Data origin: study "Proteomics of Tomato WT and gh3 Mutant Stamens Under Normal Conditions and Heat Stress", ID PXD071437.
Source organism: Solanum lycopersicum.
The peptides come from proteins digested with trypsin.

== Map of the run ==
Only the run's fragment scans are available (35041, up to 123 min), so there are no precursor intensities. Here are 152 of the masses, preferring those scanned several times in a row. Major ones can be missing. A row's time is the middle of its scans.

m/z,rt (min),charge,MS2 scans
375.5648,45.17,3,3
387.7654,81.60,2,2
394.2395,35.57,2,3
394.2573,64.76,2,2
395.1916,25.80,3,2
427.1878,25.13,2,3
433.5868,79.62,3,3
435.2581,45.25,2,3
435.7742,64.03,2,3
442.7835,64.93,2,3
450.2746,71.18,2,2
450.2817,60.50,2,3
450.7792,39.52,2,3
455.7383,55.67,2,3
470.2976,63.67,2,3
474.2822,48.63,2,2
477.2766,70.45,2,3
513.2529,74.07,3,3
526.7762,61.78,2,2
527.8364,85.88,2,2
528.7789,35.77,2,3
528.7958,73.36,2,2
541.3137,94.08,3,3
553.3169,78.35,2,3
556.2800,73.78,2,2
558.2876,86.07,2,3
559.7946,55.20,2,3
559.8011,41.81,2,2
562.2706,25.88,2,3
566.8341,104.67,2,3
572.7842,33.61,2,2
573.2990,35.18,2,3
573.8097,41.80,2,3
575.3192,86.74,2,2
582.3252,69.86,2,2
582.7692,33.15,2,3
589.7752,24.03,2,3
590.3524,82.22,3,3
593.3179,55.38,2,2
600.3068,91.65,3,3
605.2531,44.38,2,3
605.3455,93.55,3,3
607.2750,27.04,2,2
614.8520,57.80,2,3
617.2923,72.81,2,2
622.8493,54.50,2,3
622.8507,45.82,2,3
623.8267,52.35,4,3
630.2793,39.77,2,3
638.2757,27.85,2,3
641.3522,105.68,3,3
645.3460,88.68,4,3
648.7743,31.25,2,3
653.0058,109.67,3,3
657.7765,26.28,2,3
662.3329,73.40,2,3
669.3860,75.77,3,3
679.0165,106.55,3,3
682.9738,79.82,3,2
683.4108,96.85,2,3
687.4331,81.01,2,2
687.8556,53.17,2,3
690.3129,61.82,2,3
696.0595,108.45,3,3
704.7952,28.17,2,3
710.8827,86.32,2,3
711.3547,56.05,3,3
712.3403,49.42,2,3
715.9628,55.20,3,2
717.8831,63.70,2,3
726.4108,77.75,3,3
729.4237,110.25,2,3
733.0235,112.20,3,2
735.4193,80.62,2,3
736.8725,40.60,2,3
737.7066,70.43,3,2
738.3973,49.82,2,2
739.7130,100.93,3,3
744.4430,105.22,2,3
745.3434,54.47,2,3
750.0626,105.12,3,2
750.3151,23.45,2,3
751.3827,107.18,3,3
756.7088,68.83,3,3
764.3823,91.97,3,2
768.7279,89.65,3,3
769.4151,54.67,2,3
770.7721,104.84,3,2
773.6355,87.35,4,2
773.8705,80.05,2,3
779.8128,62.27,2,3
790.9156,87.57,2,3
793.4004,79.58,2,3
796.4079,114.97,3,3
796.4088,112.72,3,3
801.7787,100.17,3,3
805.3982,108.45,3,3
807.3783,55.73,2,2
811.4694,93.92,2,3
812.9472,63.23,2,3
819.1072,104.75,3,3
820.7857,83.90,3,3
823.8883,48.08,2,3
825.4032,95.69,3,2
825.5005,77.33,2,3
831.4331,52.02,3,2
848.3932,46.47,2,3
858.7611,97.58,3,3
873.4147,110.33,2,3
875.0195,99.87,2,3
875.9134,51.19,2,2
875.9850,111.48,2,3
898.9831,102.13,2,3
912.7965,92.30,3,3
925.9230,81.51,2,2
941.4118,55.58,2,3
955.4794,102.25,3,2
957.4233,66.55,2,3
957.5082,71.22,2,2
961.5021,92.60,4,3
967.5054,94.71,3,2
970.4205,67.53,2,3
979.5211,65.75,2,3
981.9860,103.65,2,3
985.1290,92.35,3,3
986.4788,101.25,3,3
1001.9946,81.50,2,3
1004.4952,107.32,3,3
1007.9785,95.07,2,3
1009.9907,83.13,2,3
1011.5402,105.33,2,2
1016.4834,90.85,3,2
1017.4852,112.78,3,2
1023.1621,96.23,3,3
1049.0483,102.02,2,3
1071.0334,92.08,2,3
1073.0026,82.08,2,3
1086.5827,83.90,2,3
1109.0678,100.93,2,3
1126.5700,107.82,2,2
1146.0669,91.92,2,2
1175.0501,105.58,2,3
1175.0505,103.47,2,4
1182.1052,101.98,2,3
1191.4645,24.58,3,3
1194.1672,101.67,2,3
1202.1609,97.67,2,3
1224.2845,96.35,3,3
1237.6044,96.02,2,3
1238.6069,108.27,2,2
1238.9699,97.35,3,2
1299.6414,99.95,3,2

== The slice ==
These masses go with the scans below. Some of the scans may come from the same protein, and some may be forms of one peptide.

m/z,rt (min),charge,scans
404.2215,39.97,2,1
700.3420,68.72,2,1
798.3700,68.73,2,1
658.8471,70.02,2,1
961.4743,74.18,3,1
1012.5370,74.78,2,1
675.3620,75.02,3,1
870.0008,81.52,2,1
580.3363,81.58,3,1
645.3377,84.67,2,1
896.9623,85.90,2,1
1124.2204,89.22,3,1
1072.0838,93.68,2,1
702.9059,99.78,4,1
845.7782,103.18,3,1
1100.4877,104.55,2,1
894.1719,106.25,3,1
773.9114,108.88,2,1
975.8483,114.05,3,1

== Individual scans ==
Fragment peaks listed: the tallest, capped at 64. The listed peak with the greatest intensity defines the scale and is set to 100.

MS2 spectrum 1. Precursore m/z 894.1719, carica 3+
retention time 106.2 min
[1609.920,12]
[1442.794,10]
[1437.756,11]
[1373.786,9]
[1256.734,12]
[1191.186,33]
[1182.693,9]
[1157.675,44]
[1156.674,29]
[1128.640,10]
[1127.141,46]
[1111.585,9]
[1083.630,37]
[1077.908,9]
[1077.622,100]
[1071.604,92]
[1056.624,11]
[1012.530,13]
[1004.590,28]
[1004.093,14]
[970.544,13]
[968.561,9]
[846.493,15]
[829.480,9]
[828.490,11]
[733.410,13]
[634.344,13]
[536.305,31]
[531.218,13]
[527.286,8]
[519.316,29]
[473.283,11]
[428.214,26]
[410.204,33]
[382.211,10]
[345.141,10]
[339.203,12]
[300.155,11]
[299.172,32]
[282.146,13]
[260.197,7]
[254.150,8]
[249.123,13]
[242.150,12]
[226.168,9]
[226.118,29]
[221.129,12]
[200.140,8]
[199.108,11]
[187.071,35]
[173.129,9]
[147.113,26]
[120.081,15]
Peaks accounted for: 147.113: y1 +K | 260.197: y2 +L | 519.316: y5 +AST | 634.344: y6 +D | 733.410: y7 +V | 846.493: y8 +L | 1071.604: y10 +PQ | 536.305: y10++ | 968.561: y18++ | 1004.093: y19++ +A | 1077.622: y20++ +F | 1127.141: y21++ +V | 1191.186: y22++ +Q | 187.071: b2 +EG | 300.155: b3 +L | 428.214: b4 +Q | 527.286: b5 +V | 1609.920: b15 | 828.490: y8-H2O | 829.480: y8-NH3 | 282.146: b3-H2O | 410.204: b4-H2O | 1111.585: b10-NH3 | 226.118: internal PQ | 242.150: internal LQ | 299.172: internal GLQ | 339.203: internal LPQ | 120.081: immonium F | 1004.590: y19++ 13C
Putative peptide: EGLQVFANLRPATVLPQLVDASTLK
Match probability: 99%
Close rivals: nothing close
Source protein: 3-isopropylmalate dehydrogenase (LOC101247914, A0A3Q7GDA5)

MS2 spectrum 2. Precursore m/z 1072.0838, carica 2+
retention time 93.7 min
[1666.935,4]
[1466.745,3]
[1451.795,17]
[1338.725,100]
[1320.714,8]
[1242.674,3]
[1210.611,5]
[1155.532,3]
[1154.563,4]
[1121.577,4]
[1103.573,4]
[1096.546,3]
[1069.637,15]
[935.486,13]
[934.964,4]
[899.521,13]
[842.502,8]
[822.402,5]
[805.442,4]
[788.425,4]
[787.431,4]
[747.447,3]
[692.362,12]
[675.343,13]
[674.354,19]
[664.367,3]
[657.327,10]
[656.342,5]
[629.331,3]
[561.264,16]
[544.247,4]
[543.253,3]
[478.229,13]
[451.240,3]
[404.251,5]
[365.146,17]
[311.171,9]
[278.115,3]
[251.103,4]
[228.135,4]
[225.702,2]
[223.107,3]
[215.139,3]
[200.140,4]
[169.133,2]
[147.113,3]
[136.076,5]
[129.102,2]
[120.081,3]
Peaks accounted for: 147.113: y1 +K | 404.251: y4 +SVA | 842.502: y8 | 899.521: y9 +G | 1069.637: y11 +GI | 1338.725: y14 +PGD | 1451.795: y15 +L | 251.103: b2 +SY | 365.146: b3 +N | 478.229: b4 +I | 692.362: b6 +TL | 805.442: b7 +L | 129.102: y1-H2O | 200.140: y2-H2O | 1320.714: y14-H2O | 561.264: b5-H2O | 674.354: b6-H2O | 675.343: b6-NH3 | 787.431: b7-H2O | 788.425: b7-NH3 | 223.107: a2 | 664.367: a6 | 215.139: internal IT | 228.135: internal NI | 278.115: internal YN | 136.076: immonium Y
Putative peptide: SYNITLLPGDGIGPEVISVAK
Match probability: 99%
Close rivals: nothing close
Source protein: 3-isopropylmalate dehydrogenase (LOC101247914, A0A3Q7GDA5)

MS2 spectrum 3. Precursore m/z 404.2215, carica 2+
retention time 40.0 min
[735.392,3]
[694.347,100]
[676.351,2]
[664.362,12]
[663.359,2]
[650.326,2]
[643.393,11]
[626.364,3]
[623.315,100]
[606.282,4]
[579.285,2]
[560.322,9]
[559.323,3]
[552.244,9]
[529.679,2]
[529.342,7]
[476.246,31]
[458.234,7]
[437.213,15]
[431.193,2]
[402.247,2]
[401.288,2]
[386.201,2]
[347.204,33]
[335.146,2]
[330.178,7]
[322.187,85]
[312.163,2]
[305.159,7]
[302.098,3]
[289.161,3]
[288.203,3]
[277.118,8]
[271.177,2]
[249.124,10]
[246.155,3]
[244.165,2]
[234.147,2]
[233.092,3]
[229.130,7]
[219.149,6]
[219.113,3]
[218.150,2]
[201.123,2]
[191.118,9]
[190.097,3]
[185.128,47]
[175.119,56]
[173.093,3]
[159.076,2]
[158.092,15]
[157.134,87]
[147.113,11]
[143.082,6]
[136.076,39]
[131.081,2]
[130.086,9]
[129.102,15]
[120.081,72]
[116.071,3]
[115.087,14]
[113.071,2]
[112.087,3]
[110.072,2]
Peaks accounted for: 175.119: y1 +R | 246.155: y2 +A | 347.204: y3 +T | 476.246: y4 +E | 623.315: y5 +F | 312.163: y5++ | 694.347: y6 +A | 185.128: b2 +IA | 158.092: y1-NH3 | 229.130: y2-NH3 | 330.178: y3-NH3 | 458.234: y4-H2O | 157.134: a2 | 173.093: internal TA | 191.118: internal AF-CO | 219.113: internal AF | 249.124: internal FE-CO | 277.118: internal FE | 112.087: immonium R-NH3 | 120.081: immonium F
Putative peptide: IAFETAR
Match probability: 99%
Close rivals: nothing close
Source protein: 3-isopropylmalate dehydrogenase (LOC101247914, A0A3Q7GDA5)

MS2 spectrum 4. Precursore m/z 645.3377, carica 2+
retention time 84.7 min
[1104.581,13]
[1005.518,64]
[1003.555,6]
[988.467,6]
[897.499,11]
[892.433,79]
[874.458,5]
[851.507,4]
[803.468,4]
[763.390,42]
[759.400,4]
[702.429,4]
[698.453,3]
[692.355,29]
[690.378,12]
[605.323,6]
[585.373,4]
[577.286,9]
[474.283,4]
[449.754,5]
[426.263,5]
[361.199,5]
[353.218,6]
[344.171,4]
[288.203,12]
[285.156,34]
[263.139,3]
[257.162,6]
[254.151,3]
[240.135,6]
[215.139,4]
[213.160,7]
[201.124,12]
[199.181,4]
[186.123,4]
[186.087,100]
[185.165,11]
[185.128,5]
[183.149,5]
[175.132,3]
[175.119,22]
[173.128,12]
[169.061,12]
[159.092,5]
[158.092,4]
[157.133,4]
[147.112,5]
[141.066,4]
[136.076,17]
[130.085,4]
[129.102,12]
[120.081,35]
Peaks accounted for: 175.119: y1 +R | 361.199: y2 +W | 474.283: y3 +L | 605.323: y4 +M | 692.355: y5 +S | 763.390: y6 +A | 892.433: y7 +E | 1005.518: y8 +L | 1104.581: y9 +V | 186.087: b2 +AN | 285.156: b3 +V | 344.171: y2-NH3 | 169.061: b2-NH3 | 158.092: a2 | 257.162: a3 | 185.165: internal VL-CO | 213.160: internal VL | 159.092: immonium W
Putative peptide: ANVLEASMLWR
Match probability: 99%
Close rivals: nothing close
Source protein: 3-isopropylmalate dehydrogenase (LOC101247914, A0A3Q7GDA5)

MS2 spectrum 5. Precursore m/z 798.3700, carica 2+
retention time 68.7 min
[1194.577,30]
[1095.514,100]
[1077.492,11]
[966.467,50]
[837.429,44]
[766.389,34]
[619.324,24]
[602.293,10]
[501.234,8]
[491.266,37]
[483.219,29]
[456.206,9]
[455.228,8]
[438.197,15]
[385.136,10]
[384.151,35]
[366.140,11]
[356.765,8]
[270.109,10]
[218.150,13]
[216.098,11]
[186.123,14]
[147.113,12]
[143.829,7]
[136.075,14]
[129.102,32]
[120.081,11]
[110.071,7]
Peaks accounted for: 147.113: y1 +K | 218.150: y2 +A | 491.266: y4 +C[Carbamidomethyl]I | 619.324: y5 +Q | 766.389: y6 +F | 837.429: y7 +A | 966.467: y8 +E | 1095.514: y9 +E | 1194.577: y10 +V | 501.234: b5 | 129.102: y1-H2O | 602.293: y5-NH3 | 1077.492: y9-H2O | 270.109: b3-H2O | 384.151: b4-H2O | 385.136: b4-NH3 | 483.219: b5-H2O | 216.098: internal TN | 120.081: immonium F
Putative peptide: EGTNVEEAFQC[Carbamidomethyl]IAK
Match probability: 99%
Close rivals: nothing close
Source protein: Ras-related protein Rab7 (LOC101263553, A0A3Q7ETC3)

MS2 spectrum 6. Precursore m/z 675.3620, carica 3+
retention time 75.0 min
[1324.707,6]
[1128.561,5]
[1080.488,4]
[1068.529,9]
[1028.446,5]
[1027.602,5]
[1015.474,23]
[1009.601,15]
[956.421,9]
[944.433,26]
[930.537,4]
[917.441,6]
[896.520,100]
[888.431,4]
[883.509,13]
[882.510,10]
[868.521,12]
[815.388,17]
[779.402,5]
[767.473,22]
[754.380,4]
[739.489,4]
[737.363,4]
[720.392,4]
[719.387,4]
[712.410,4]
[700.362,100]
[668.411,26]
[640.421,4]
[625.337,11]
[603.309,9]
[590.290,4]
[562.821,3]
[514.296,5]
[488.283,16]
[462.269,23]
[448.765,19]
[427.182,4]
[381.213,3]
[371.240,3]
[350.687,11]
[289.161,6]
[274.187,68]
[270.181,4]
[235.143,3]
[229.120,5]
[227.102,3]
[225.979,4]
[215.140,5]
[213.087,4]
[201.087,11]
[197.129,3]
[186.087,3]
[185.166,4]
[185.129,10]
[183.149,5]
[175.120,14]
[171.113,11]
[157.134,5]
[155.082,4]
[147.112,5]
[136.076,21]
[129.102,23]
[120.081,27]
Peaks accounted for: 175.120: y1 +R | 274.187: y2 +V | 488.283: y4 +VD | 603.309: y5 +D | 700.362: y6 +P | 350.687: y6++ | 815.388: y7 +D | 944.433: y8 +E | 1015.474: y9 +A | 1128.561: y10 +L | 215.140: b2 +TI | 371.240: b3 +R | 668.411: b6 +PSL | 767.473: b7 +V | 896.520: b8 +E | 448.765: b8++ | 1009.601: b9 +L | 1324.707: b12 +AED | 197.129: b2-H2O | 868.521: a8 | 157.134: internal LA-CO | 185.129: internal LA | 201.087: internal AE | 213.087: internal DP | 229.120: internal VE | 427.182: internal DPDV
Putative peptide: TIRPSLVELAEDPDVDVR
Match probability: 99%
Close rivals: nothing close
Source protein: Phosphatase PP2A regulatory subunit A/Splicing factor 3B subunit 1-like HEAT repeat domain-containing protein (LOC101259540, A0A3Q7GDK7)

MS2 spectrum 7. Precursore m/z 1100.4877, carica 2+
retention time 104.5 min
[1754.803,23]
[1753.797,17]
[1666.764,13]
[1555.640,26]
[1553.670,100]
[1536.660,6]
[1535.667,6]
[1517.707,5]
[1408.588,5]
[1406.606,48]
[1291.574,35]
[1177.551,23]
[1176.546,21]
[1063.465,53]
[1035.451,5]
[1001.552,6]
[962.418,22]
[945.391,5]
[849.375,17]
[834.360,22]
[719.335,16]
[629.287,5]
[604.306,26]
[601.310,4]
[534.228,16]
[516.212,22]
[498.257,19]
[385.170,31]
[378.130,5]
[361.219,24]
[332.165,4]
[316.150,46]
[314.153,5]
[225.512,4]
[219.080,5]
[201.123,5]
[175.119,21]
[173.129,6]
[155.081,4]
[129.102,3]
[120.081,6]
Peaks accounted for: 175.119: y1 +R | 361.219: y3 +SV | 604.306: y5 +QD | 719.335: y6 +D | 834.360: y7 +D | 962.418: y8 +Q | 1063.465: y9 +T | 1176.546: y10 +L | 1291.574: y11 +D | 1406.606: y12 +D | 1553.670: y13 +F | 1666.764: y14 +I | 1753.797: y15 +S | 316.150: b3 +SDI | 534.228: b5 +MS | 945.391: y8-NH3 | 1535.667: y13-H2O | 1536.660: y13-NH3 | 516.212: b5-H2O | 173.129: internal SI-CO | 201.123: internal SI | 219.080: internal MS | 314.153: internal IMS-H2O | 332.165: internal IMS | 378.130: internal FDD | 120.081: immonium F | 1177.551: y10 13C | 1754.803: y15 13C
Putative peptide: SDIMSIFDDLTQDDQDSVR
Match probability: 99%
Close rivals: nothing close
Source protein: Phosphatase PP2A regulatory subunit A/Splicing factor 3B subunit 1-like HEAT repeat domain-containing protein (LOC101259540, A0A3Q7GDK7)

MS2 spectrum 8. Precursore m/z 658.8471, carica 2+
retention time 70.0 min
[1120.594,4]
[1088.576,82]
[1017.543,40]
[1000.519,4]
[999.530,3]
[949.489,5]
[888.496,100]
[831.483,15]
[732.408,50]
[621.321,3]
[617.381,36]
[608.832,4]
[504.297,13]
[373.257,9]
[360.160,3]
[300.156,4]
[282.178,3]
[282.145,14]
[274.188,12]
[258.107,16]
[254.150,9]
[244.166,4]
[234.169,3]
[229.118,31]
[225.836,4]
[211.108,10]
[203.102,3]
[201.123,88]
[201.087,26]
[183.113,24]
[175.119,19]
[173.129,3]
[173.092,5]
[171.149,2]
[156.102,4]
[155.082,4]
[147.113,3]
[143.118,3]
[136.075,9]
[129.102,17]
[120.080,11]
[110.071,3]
Peaks accounted for: 175.119: y1 +R | 274.188: y2 +V | 373.257: y3 +V | 504.297: y4 +M | 617.381: y5 +L | 732.408: y6 +D | 831.483: y7 +V | 888.496: y8 +G | 1017.543: y9 +E | 1088.576: y10 +A | 229.118: b2 +EV | 300.156: b3 +A | 999.530: y9-H2O | 1000.519: y9-NH3 | 211.108: b2-H2O | 282.145: b3-H2O | 201.123: a2 | 173.092: internal AE-CO | 201.087: internal AE | 258.107: internal AEG | 360.160: internal DLM
Putative peptide: EVAEGVDLMVVR
Match probability: 99%
Close rivals: nothing close
Source protein: 3-isopropylmalate dehydrogenase (LOC101247914, A0A3Q7GDA5)

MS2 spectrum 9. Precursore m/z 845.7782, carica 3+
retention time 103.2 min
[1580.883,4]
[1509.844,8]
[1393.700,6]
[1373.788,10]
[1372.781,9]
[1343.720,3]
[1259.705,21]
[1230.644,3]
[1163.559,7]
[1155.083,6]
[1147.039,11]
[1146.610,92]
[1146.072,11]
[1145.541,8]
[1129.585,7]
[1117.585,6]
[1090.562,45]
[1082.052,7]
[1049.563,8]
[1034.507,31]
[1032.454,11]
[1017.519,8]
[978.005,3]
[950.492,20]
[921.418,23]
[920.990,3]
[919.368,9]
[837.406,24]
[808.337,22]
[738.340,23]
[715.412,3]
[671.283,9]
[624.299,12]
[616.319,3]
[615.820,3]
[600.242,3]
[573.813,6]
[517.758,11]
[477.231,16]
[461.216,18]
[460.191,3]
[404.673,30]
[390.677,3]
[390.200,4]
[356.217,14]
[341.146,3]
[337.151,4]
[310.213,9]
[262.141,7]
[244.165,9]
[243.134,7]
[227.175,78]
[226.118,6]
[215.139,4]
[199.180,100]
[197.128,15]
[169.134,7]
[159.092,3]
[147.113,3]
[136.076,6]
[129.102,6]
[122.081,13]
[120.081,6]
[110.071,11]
Peaks accounted for: 147.113: y1 +K | 262.141: y2 +D | 390.200: y3 +Q | 477.231: y4 +S | 624.299: y5 +F | 738.340: y6 +N | 837.406: y7 +V | 950.492: y8 +I | 1049.563: y9 +V | 1146.610: y10 +P | 573.813: y10++ | 1259.705: y11 +L | 1372.781: y12 +I | 1509.844: y13 +H | 1580.883: y14 +A | 978.005: y17++ +DC[Carbamidomethyl]V | 1090.562: y19++ +PQ | 1155.083: y20++ +E | 227.175: b2 +LL | 356.217: b3 +E | 1163.559: b10 | 129.102: y1-H2O | 1129.585: y10-NH3 | 1082.052: y19-NH3++ | 1146.072: y20-H2O++ | 1145.541: b10-H2O | 199.180: a2 | 169.134: internal PV-CO | 197.128: internal PV | 215.139: internal LE-CO | 226.118: internal PQ | 243.134: internal LE | 310.213: internal LPV | 341.146: internal PQD | 600.242: internal PQDC[Carbamidomethyl]V | 671.283: internal PQDC[Carbamidomethyl]VA | 110.071: immonium H | 120.081: immonium F | 1373.788: y12 13C
Putative peptide: LLEPQDC[Carbamidomethyl]VAHILPVIVNFSQDK
Match probability: 99%
Close rivals: nothing close
Source protein: Phosphatase PP2A regulatory subunit A/Splicing factor 3B subunit 1-like HEAT repeat domain-containing protein (LOC101259540, A0A3Q7GDK7)

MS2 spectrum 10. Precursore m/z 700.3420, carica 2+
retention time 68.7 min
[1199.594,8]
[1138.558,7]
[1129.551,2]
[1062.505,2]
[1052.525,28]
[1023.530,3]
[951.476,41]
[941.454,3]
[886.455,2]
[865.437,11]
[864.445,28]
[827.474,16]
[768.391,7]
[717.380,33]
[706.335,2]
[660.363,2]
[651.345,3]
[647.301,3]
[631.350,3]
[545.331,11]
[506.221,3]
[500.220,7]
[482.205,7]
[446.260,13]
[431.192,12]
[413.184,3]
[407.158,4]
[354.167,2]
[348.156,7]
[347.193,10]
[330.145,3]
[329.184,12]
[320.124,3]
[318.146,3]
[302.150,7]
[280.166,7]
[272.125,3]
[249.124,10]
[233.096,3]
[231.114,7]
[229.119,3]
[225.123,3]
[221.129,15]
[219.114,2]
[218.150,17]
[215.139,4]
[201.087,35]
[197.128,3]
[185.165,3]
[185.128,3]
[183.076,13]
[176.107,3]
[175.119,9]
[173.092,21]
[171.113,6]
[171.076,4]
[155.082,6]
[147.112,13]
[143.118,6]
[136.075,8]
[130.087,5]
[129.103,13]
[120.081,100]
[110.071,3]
Peaks accounted for: nothing assigned
Putative peptide: none found

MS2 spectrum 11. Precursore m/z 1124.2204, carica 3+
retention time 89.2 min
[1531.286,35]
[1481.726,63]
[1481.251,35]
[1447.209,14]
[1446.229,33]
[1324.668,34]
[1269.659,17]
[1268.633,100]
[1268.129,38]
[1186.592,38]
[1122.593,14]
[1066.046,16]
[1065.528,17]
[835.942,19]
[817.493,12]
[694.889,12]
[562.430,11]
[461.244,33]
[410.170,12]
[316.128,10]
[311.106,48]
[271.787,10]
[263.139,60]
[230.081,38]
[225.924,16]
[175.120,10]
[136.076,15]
Peaks accounted for: 175.120: y1 +R | 817.493: y7 | 835.942: y15++ | 1065.528: y19++ | 1186.592: y21++ +EL | 1268.129: y22++ +Y | 1324.668: y23++ +L | 1481.251: y26++ +ANQ | 311.106: b2 +YM[Oxidation] | 410.170: b3 +V | 136.076: immonium Y | 1268.633: y22++ 13C
Putative peptide: YM[Oxidation]VANQLYELC[Carbamidomethyl]EAVGPEPTRTDLVPAYVR
Match probability: 90%
Close rivals: nothing close
Source protein: Phosphatase PP2A regulatory subunit A/Splicing factor 3B subunit 1-like HEAT repeat domain-containing protein (LOC101259540, A0A3Q7GDK7)

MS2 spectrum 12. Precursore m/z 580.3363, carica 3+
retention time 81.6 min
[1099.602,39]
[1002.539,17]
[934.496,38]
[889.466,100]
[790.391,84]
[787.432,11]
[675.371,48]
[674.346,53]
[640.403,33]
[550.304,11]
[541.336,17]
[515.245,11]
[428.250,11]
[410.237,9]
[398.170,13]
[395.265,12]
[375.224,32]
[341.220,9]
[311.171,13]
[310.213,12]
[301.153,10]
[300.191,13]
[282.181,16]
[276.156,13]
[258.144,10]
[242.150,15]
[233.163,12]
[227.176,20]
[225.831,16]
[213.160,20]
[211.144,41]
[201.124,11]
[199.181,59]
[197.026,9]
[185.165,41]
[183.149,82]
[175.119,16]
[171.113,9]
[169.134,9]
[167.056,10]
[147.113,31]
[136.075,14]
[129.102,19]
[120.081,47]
Peaks accounted for: 147.113: y1 +K | 276.156: y2 +E | 375.224: y3 +V | 675.371: y6 +NSV | 790.391: y7 +D | 889.466: y8 +V | 1002.539: y9 +I | 1099.602: y10 +P | 550.304: y10++ | 213.160: b2 +VL | 341.220: b3 +Q | 428.250: b4 +S | 541.336: b5 +L | 640.403: b6 +V | 129.102: y1-H2O | 258.144: y2-H2O | 410.237: b4-H2O | 185.165: a2 | 183.149: internal PI-CO | 201.124: internal SL | 211.144: internal PI | 242.150: internal LQ | 282.181: internal SLV-H2O | 300.191: internal SLV | 301.153: internal NSV | 310.213: internal LVP
Putative peptide: VLQSLVPIVDNSVVEK
Match probability: 99%
Close rivals: nothing close
Source protein: Phosphatase PP2A regulatory subunit A/Splicing factor 3B subunit 1-like HEAT repeat domain-containing protein (LOC101259540, A0A3Q7GDK7)

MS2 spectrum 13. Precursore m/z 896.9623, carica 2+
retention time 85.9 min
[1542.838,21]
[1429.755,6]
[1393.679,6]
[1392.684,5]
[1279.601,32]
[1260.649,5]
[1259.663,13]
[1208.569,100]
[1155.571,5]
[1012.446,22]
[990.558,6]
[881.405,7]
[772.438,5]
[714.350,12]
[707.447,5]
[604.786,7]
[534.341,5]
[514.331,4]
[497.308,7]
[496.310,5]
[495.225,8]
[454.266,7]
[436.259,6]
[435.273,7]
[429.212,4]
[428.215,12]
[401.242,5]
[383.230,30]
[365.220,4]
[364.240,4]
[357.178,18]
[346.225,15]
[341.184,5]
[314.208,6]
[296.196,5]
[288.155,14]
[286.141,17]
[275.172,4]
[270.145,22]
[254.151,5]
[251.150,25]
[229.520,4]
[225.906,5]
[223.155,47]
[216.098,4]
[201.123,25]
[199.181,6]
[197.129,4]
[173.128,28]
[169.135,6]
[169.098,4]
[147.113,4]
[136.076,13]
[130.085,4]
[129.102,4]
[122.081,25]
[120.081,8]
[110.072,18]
Peaks accounted for: 147.113: y1 +K | 495.225: y4 +TC[Carbamidomethyl]S | 881.405: y8 | 1012.446: y9 +M | 1208.569: y11 +PV | 604.786: y11++ | 1279.601: y12 +A | 1392.684: y13 +L | 201.123: b2 +SI | 288.155: b3 +S | 401.242: b4 +L | 514.331: b5 +L | 129.102: y1-H2O | 130.085: y1-NH3 | 270.145: b3-H2O | 383.230: b4-H2O | 496.310: b5-H2O | 173.128: a2 | 169.098: internal AP | 169.135: internal PV-CO | 197.129: internal PV | 296.196: internal ISL-H2O | 314.208: internal ISL | 1393.679: y13 13C
Putative peptide: SISLLAPVMGSEITC[Carbamidomethyl]SK
Match probability: 99%
Close rivals: nothing close
Source protein: Phosphatase PP2A regulatory subunit A/Splicing factor 3B subunit 1-like HEAT repeat domain-containing protein (LOC101259540, A0A3Q7GDK7)

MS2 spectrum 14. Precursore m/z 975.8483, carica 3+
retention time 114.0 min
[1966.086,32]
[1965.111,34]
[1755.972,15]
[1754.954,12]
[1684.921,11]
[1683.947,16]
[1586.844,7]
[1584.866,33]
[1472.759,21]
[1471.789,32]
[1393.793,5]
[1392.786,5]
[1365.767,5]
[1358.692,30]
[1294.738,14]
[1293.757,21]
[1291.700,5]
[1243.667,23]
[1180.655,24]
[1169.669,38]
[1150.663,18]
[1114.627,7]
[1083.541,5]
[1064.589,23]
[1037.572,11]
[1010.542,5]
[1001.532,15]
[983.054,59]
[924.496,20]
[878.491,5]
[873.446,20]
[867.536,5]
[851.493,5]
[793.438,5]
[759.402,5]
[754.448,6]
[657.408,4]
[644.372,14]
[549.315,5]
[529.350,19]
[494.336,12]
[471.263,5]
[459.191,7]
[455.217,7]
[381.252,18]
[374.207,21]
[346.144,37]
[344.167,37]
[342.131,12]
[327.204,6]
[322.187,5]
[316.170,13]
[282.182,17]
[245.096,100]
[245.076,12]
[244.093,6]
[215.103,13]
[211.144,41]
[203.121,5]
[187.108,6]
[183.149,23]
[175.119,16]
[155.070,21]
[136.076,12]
Peaks accounted for: 175.119: y1 +R | 529.350: y4 +IQL | 644.372: y5 +D | 759.402: y6 +D | 873.446: y7 +N | 1001.532: y8 +K | 1114.627: y9 +L | 1243.667: y10 +E | 1358.692: y11 +D | 1471.789: y12 +I | 1584.866: y13 +L | 1683.947: y14 +V | 1754.954: y15 +A | 1965.111: y17 +PI | 983.054: y17++ | 1064.589: y18++ +Y | 1169.669: y20++ +PL | 1291.700: y22++ +DE | 245.096: b2 +[Acetyl]-AM | 344.167: b3 +V | 459.191: b4 +D | 316.170: a3 | 183.149: internal PL-CO | 187.108: internal VD-CO | 211.144: internal PL | 215.103: internal VD | 245.076: internal DE | 282.182: internal PIA | 342.131: internal DEP | 346.144: internal MVD | 374.207: internal PLY | 381.252: internal PIAV | 455.217: internal DEPL | 471.263: internal PLYP | 494.336: internal PIAVL | 136.076: immonium Y | 1755.972: y15 13C
Putative peptide: [Acetyl]-AMVDEPLYPIAVLIDELKNDDIQLR
Match probability: 99%
Close rivals: nothing close
Source protein: Phosphatase PP2A regulatory subunit A/Splicing factor 3B subunit 1-like HEAT repeat domain-containing protein (LOC101259540, A0A3Q7GDK7)

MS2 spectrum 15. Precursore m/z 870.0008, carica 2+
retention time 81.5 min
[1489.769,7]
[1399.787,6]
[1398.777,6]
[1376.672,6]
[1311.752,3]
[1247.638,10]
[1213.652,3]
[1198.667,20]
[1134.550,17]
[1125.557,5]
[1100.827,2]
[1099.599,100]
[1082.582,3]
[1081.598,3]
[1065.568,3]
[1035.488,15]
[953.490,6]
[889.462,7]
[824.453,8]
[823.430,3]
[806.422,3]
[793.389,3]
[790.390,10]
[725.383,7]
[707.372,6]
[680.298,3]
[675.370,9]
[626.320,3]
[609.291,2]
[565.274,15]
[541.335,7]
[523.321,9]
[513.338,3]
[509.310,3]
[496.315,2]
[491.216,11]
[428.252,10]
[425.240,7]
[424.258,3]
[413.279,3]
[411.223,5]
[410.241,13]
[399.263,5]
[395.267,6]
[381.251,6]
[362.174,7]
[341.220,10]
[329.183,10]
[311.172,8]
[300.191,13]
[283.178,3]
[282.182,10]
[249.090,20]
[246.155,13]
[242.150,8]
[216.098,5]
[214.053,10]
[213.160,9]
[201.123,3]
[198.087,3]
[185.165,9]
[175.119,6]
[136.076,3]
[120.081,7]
Same neutral mass as scan 12, in a different charge state and at about the same time. Shared peaks include scan 12's b2, b3, b4, b5, y6, y7, y8 and y10.
Peaks accounted for: 675.370: y6 | 790.390: y7 +D | 889.462: y8 +V | 1099.599: y10 +PI | 1198.667: y11 +V | 1311.752: y12 +L | 1398.777: y13 +S | 213.160: b2 +VL | 341.220: b3 +Q | 428.252: b4 +S | 541.335: b5 +L | 1081.598: y10-H2O | 1082.582: y10-NH3 | 410.241: b4-H2O | 411.223: b4-NH3 | 523.321: b5-H2O | 185.165: a2 | 513.338: a5 | 198.087: internal QS-H2O | 201.123: internal SL | 216.098: internal QS | 242.150: internal LQ | 282.182: internal SLV-H2O | 300.191: internal SLV | 311.172: internal LQS-H2O | 329.183: internal LQS | 425.240: internal PIVD | 1399.787: y13 13C
Putative peptide: VLQSLVPIVDNSVVEK
Match probability: 99%
Close rivals: nothing close
Source protein: Phosphatase PP2A regulatory subunit A/Splicing factor 3B subunit 1-like HEAT repeat domain-containing protein (LOC101259540, A0A3Q7GDK7)
Probable second peptide in the scan: TM[Oxidation]LEIVNQLDGFDAR (2+, m/z 869.43): 175.119: y1 | 246.155: y2 | 249.090: b2 | 362.174: b3 | 491.216: b4 | 565.274: y5 | 680.298: y6 | 793.389: y7 | 1035.488: y9 | 1134.550: y10 | 1247.638: y11 | 1376.672: y12 | 1489.769: y13

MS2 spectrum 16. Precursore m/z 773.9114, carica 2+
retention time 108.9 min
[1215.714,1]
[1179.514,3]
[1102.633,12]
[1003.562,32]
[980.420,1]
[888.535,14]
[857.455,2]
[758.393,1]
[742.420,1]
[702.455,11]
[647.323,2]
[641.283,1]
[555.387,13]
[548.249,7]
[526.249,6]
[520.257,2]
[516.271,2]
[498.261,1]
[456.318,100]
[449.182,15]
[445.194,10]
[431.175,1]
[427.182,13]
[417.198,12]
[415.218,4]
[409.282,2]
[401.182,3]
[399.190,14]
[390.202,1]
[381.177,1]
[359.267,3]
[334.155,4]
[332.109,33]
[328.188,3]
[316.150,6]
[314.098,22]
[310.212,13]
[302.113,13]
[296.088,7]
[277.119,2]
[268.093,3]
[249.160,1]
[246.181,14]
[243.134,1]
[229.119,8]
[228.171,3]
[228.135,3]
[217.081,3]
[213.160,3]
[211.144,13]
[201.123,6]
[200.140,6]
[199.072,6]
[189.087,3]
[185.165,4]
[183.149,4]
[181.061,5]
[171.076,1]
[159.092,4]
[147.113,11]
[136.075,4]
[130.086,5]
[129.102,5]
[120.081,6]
Peaks accounted for: 147.113: y1 +K | 246.181: y2 +V | 359.267: y3 +L | 456.318: y4 +P | 555.387: y5 +V | 702.455: y6 +F | 888.535: y7 +W | 1003.562: y8 +D | 1102.633: y9 +V | 1215.714: y10 +L | 217.081: b2 +ES | 332.109: b3 +D | 445.194: b4 +L | 129.102: y1-H2O | 130.086: y1-NH3 | 228.171: y2-H2O | 199.072: b2-H2O | 314.098: b3-H2O | 427.182: b4-H2O | 526.249: b5-H2O | 641.283: b6-H2O | 189.087: a2 | 417.198: a4 | 183.149: internal PL-CO | 185.165: internal LV-CO | 201.123: internal DL-CO | 211.144: internal PL | 213.160: internal LV | 229.119: internal DL | 302.113: internal DW | 310.212: internal VPL | 316.150: internal SDL | 328.188: internal DLV | 334.155: internal WF | 401.182: internal VDW | 409.282: internal VPLV | 415.218: internal SDLV | 449.182: internal DWF | 548.249: internal VDWF | 120.081: immonium F | 159.092: immonium W
Putative peptide: ESDLVDWFVPLVK
Match probability: 99%
Close rivals: nothing close
Source protein: Phosphatase PP2A regulatory subunit A/Splicing factor 3B subunit 1-like HEAT repeat domain-containing protein (LOC101259540, A0A3Q7GDK7)

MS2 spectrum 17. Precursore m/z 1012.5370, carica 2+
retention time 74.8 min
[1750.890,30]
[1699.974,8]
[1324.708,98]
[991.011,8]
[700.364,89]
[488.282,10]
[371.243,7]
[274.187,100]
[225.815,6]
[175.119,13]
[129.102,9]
The same neutral mass as scan 6, in a different charge state and at about the same time. The peaks in common include that scan's b3, b12, y1, y2, y4 and y6.
Peaks accounted for: 175.119: y1 +R | 274.187: y2 +V | 488.282: y4 +VD | 700.364: y6 +PD | 371.243: b3 +TIR | 1324.708: b12 | 1750.890: b16
Putative peptide: TIRPSLVELAEDPDVDVR
Match probability: 90%
Close rivals: nothing close
Source protein: Phosphatase PP2A regulatory subunit A/Splicing factor 3B subunit 1-like HEAT repeat domain-containing protein (LOC101259540, A0A3Q7GDK7)

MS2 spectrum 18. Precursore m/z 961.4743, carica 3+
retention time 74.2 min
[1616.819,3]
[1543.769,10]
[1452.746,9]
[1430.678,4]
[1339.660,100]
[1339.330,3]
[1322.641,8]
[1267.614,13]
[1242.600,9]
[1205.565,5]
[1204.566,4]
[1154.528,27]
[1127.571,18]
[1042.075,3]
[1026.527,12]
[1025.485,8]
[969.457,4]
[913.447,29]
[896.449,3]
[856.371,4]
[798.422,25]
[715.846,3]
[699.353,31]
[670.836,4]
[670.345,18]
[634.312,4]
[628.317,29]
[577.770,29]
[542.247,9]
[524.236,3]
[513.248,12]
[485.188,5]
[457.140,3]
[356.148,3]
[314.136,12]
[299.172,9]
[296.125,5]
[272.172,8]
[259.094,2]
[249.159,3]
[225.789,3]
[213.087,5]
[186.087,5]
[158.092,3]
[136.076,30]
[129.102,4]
Peaks accounted for: 272.172: y2 +PR | 628.317: y6 | 699.353: y7 +A | 798.422: y8 +V | 913.447: y9 +D | 1026.527: y10 +I | 1127.571: y11 +T | 1242.600: y12 +D | 1339.660: y13 +P | 1452.746: y14 +L | 186.087: b2 +NA | 299.172: b3 +L | 670.345: b6 +KNE | 896.449: b8 +PE | 1025.485: b9 +E | 513.248: b9++ | 1154.528: b10 +E | 577.770: b10++ | 1267.614: b11 +I | 634.312: b11++ | 1430.678: b12 +Y | 715.846: b12++ | 1543.769: b13 +L | 1322.641: y13-NH3 | 158.092: a2 | 213.087: internal PD | 259.094: internal EE | 296.125: internal PDT-H2O | 314.136: internal PDT | 356.148: internal EPE | 485.188: internal EPEE | 542.247: internal PDTID | 136.076: immonium Y
Putative peptide: NALKNEPEEEIYLPDTIDVAGGNQPR
Match probability: 99%
Close rivals: nothing close
Source protein: a variant or close relative of Ras-related protein Rab7 (LOC101263553, A0A3Q7ETC3)

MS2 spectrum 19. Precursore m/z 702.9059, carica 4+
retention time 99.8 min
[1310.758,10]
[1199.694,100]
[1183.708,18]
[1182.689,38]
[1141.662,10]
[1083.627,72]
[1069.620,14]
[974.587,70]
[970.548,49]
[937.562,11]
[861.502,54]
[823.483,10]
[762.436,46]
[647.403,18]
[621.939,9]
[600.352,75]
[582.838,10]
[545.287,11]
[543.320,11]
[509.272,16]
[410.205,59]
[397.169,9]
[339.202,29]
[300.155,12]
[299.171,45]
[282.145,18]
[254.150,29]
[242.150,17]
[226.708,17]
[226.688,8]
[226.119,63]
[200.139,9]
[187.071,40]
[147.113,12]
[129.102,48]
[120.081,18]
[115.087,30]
Against scan 1, this peptide measures about 128.10 Da heavier. Shared peaks include that scan's b2, b3 and y1. Shifted by that mass: scan 1's y5 to 647.403 (y6 here), y6 to 762.436 (y7 here), y7 to 861.502 (y8 here), y8 to 974.587 (y9 here), y10 to 1199.694 (y11 here).
Peaks accounted for: 147.113: y1 +K | 647.403: y6 | 762.436: y7 +D | 861.502: y8 +V | 974.587: y9 +L | 1199.694: y11 +PQ | 600.352: y11++ | 1141.662: y21++ | 187.071: b2 +EG | 300.155: b3 +L | 129.102: y1-H2O | 282.145: b3-H2O | 410.205: b4-H2O | 509.272: b5-H2O | 226.119: internal PQ | 242.150: internal LQ | 299.171: internal GLQ | 339.202: internal LPQ | 120.081: immonium F
Putative peptide: EGLQVFANLRPATVLPQLVDASTLKK
Match probability: 90%
Close rivals: nothing close
Source protein: 3-isopropylmalate dehydrogenase (LOC101247914, A0A3Q7GDA5)

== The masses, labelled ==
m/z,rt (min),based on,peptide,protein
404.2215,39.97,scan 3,IAFETAR,3-isopropylmalate dehydrogenase (A0A3Q7GDA5)
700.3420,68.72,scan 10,not assigned,-
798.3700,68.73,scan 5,EGTNVEEAFQC[Carbamidomethyl]IAK,Ras-related protein Rab7 (A0A3Q7ETC3)
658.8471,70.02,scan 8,EVAEGVDLMVVR,3-isopropylmalate dehydrogenase (A0A3Q7GDA5)
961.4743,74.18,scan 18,NALKNEPEEEIYLPDTIDVAGGNQPR,a variant or close relative of Ras-related protein Rab7 (A0A3Q7ETC3)
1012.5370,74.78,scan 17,TIRPSLVELAEDPDVDVR,Phosphatase PP2A regulatory subunit A/Splicing factor 3B subunit 1-like HEAT repeat domain-containing protein (A0A3Q7GDK7)
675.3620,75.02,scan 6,TIRPSLVELAEDPDVDVR,Phosphatase PP2A regulatory subunit A/Splicing factor 3B subunit 1-like HEAT repeat domain-containing protein (A0A3Q7GDK7)
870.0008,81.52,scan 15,VLQSLVPIVDNSVVEK,Phosphatase PP2A regulatory subunit A/Splicing factor 3B subunit 1-like HEAT repeat domain-containing protein (A0A3Q7GDK7)
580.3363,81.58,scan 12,VLQSLVPIVDNSVVEK,Phosphatase PP2A regulatory subunit A/Splicing factor 3B subunit 1-like HEAT repeat domain-containing protein (A0A3Q7GDK7)
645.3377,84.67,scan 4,ANVLEASMLWR,3-isopropylmalate dehydrogenase (A0A3Q7GDA5)
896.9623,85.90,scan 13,SISLLAPVMGSEITC[Carbamidomethyl]SK,Phosphatase PP2A regulatory subunit A/Splicing factor 3B subunit 1-like HEAT repeat domain-containing protein (A0A3Q7GDK7)
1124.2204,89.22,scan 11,YM[Oxidation]VANQLYELC[Carbamidomethyl]EAVGPEPTRTDLVPAYVR,Phosphatase PP2A regulatory subunit A/Splicing factor 3B subunit 1-like HEAT repeat domain-containing protein (A0A3Q7GDK7)
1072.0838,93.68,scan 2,SYNITLLPGDGIGPEVISVAK,3-isopropylmalate dehydrogenase (A0A3Q7GDA5)
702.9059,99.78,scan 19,EGLQVFANLRPATVLPQLVDASTLKK,3-isopropylmalate dehydrogenase (A0A3Q7GDA5)
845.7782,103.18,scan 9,LLEPQDC[Carbamidomethyl]VAHILPVIVNFSQDK,Phosphatase PP2A regulatory subunit A/Splicing factor 3B subunit 1-like HEAT repeat domain-containing protein (A0A3Q7GDK7)
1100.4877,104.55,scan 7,SDIMSIFDDLTQDDQDSVR,Phosphatase PP2A regulatory subunit A/Splicing factor 3B subunit 1-like HEAT repeat domain-containing protein (A0A3Q7GDK7)
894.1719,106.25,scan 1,EGLQVFANLRPATVLPQLVDASTLK,3-isopropylmalate dehydrogenase (A0A3Q7GDA5)
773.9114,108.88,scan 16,ESDLVDWFVPLVK,Phosphatase PP2A regulatory subunit A/Splicing factor 3B subunit 1-like HEAT repeat domain-containing protein (A0A3Q7GDK7)
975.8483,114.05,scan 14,[Acetyl]-AMVDEPLYPIAVLIDELKNDDIQLR,Phosphatase PP2A regulatory subunit A/Splicing factor 3B subunit 1-like HEAT repeat domain-containing protein (A0A3Q7GDK7)

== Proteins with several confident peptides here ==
- Scans 1, 2, 3, 4, 8 and 19: 6 peptides of 3-isopropylmalate dehydrogenase (LOC101247914, A0A3Q7GDA5). These scans cover residues 43-63, 138-175, 216-222 and 234-244 of its 406 residues.
- Scans 5 and 18: 2 peptides of Ras-related protein Rab7 (LOC101263553, A0A3Q7ETC3) or of its close relatives.
- Scans 6, 7, 9, 11, 12, 13, 14, 15, 16 and 17: 8 peptides of Phosphatase PP2A regulatory subunit A/Splicing factor 3B subunit 1-like HEAT repeat domain-containing protein (LOC101259540, A0A3Q7GDK7). These scans cover residues 2-26, 119-131, 201-219, 232-253, 259-287, 498-514 and 537-570 of its 587 residues.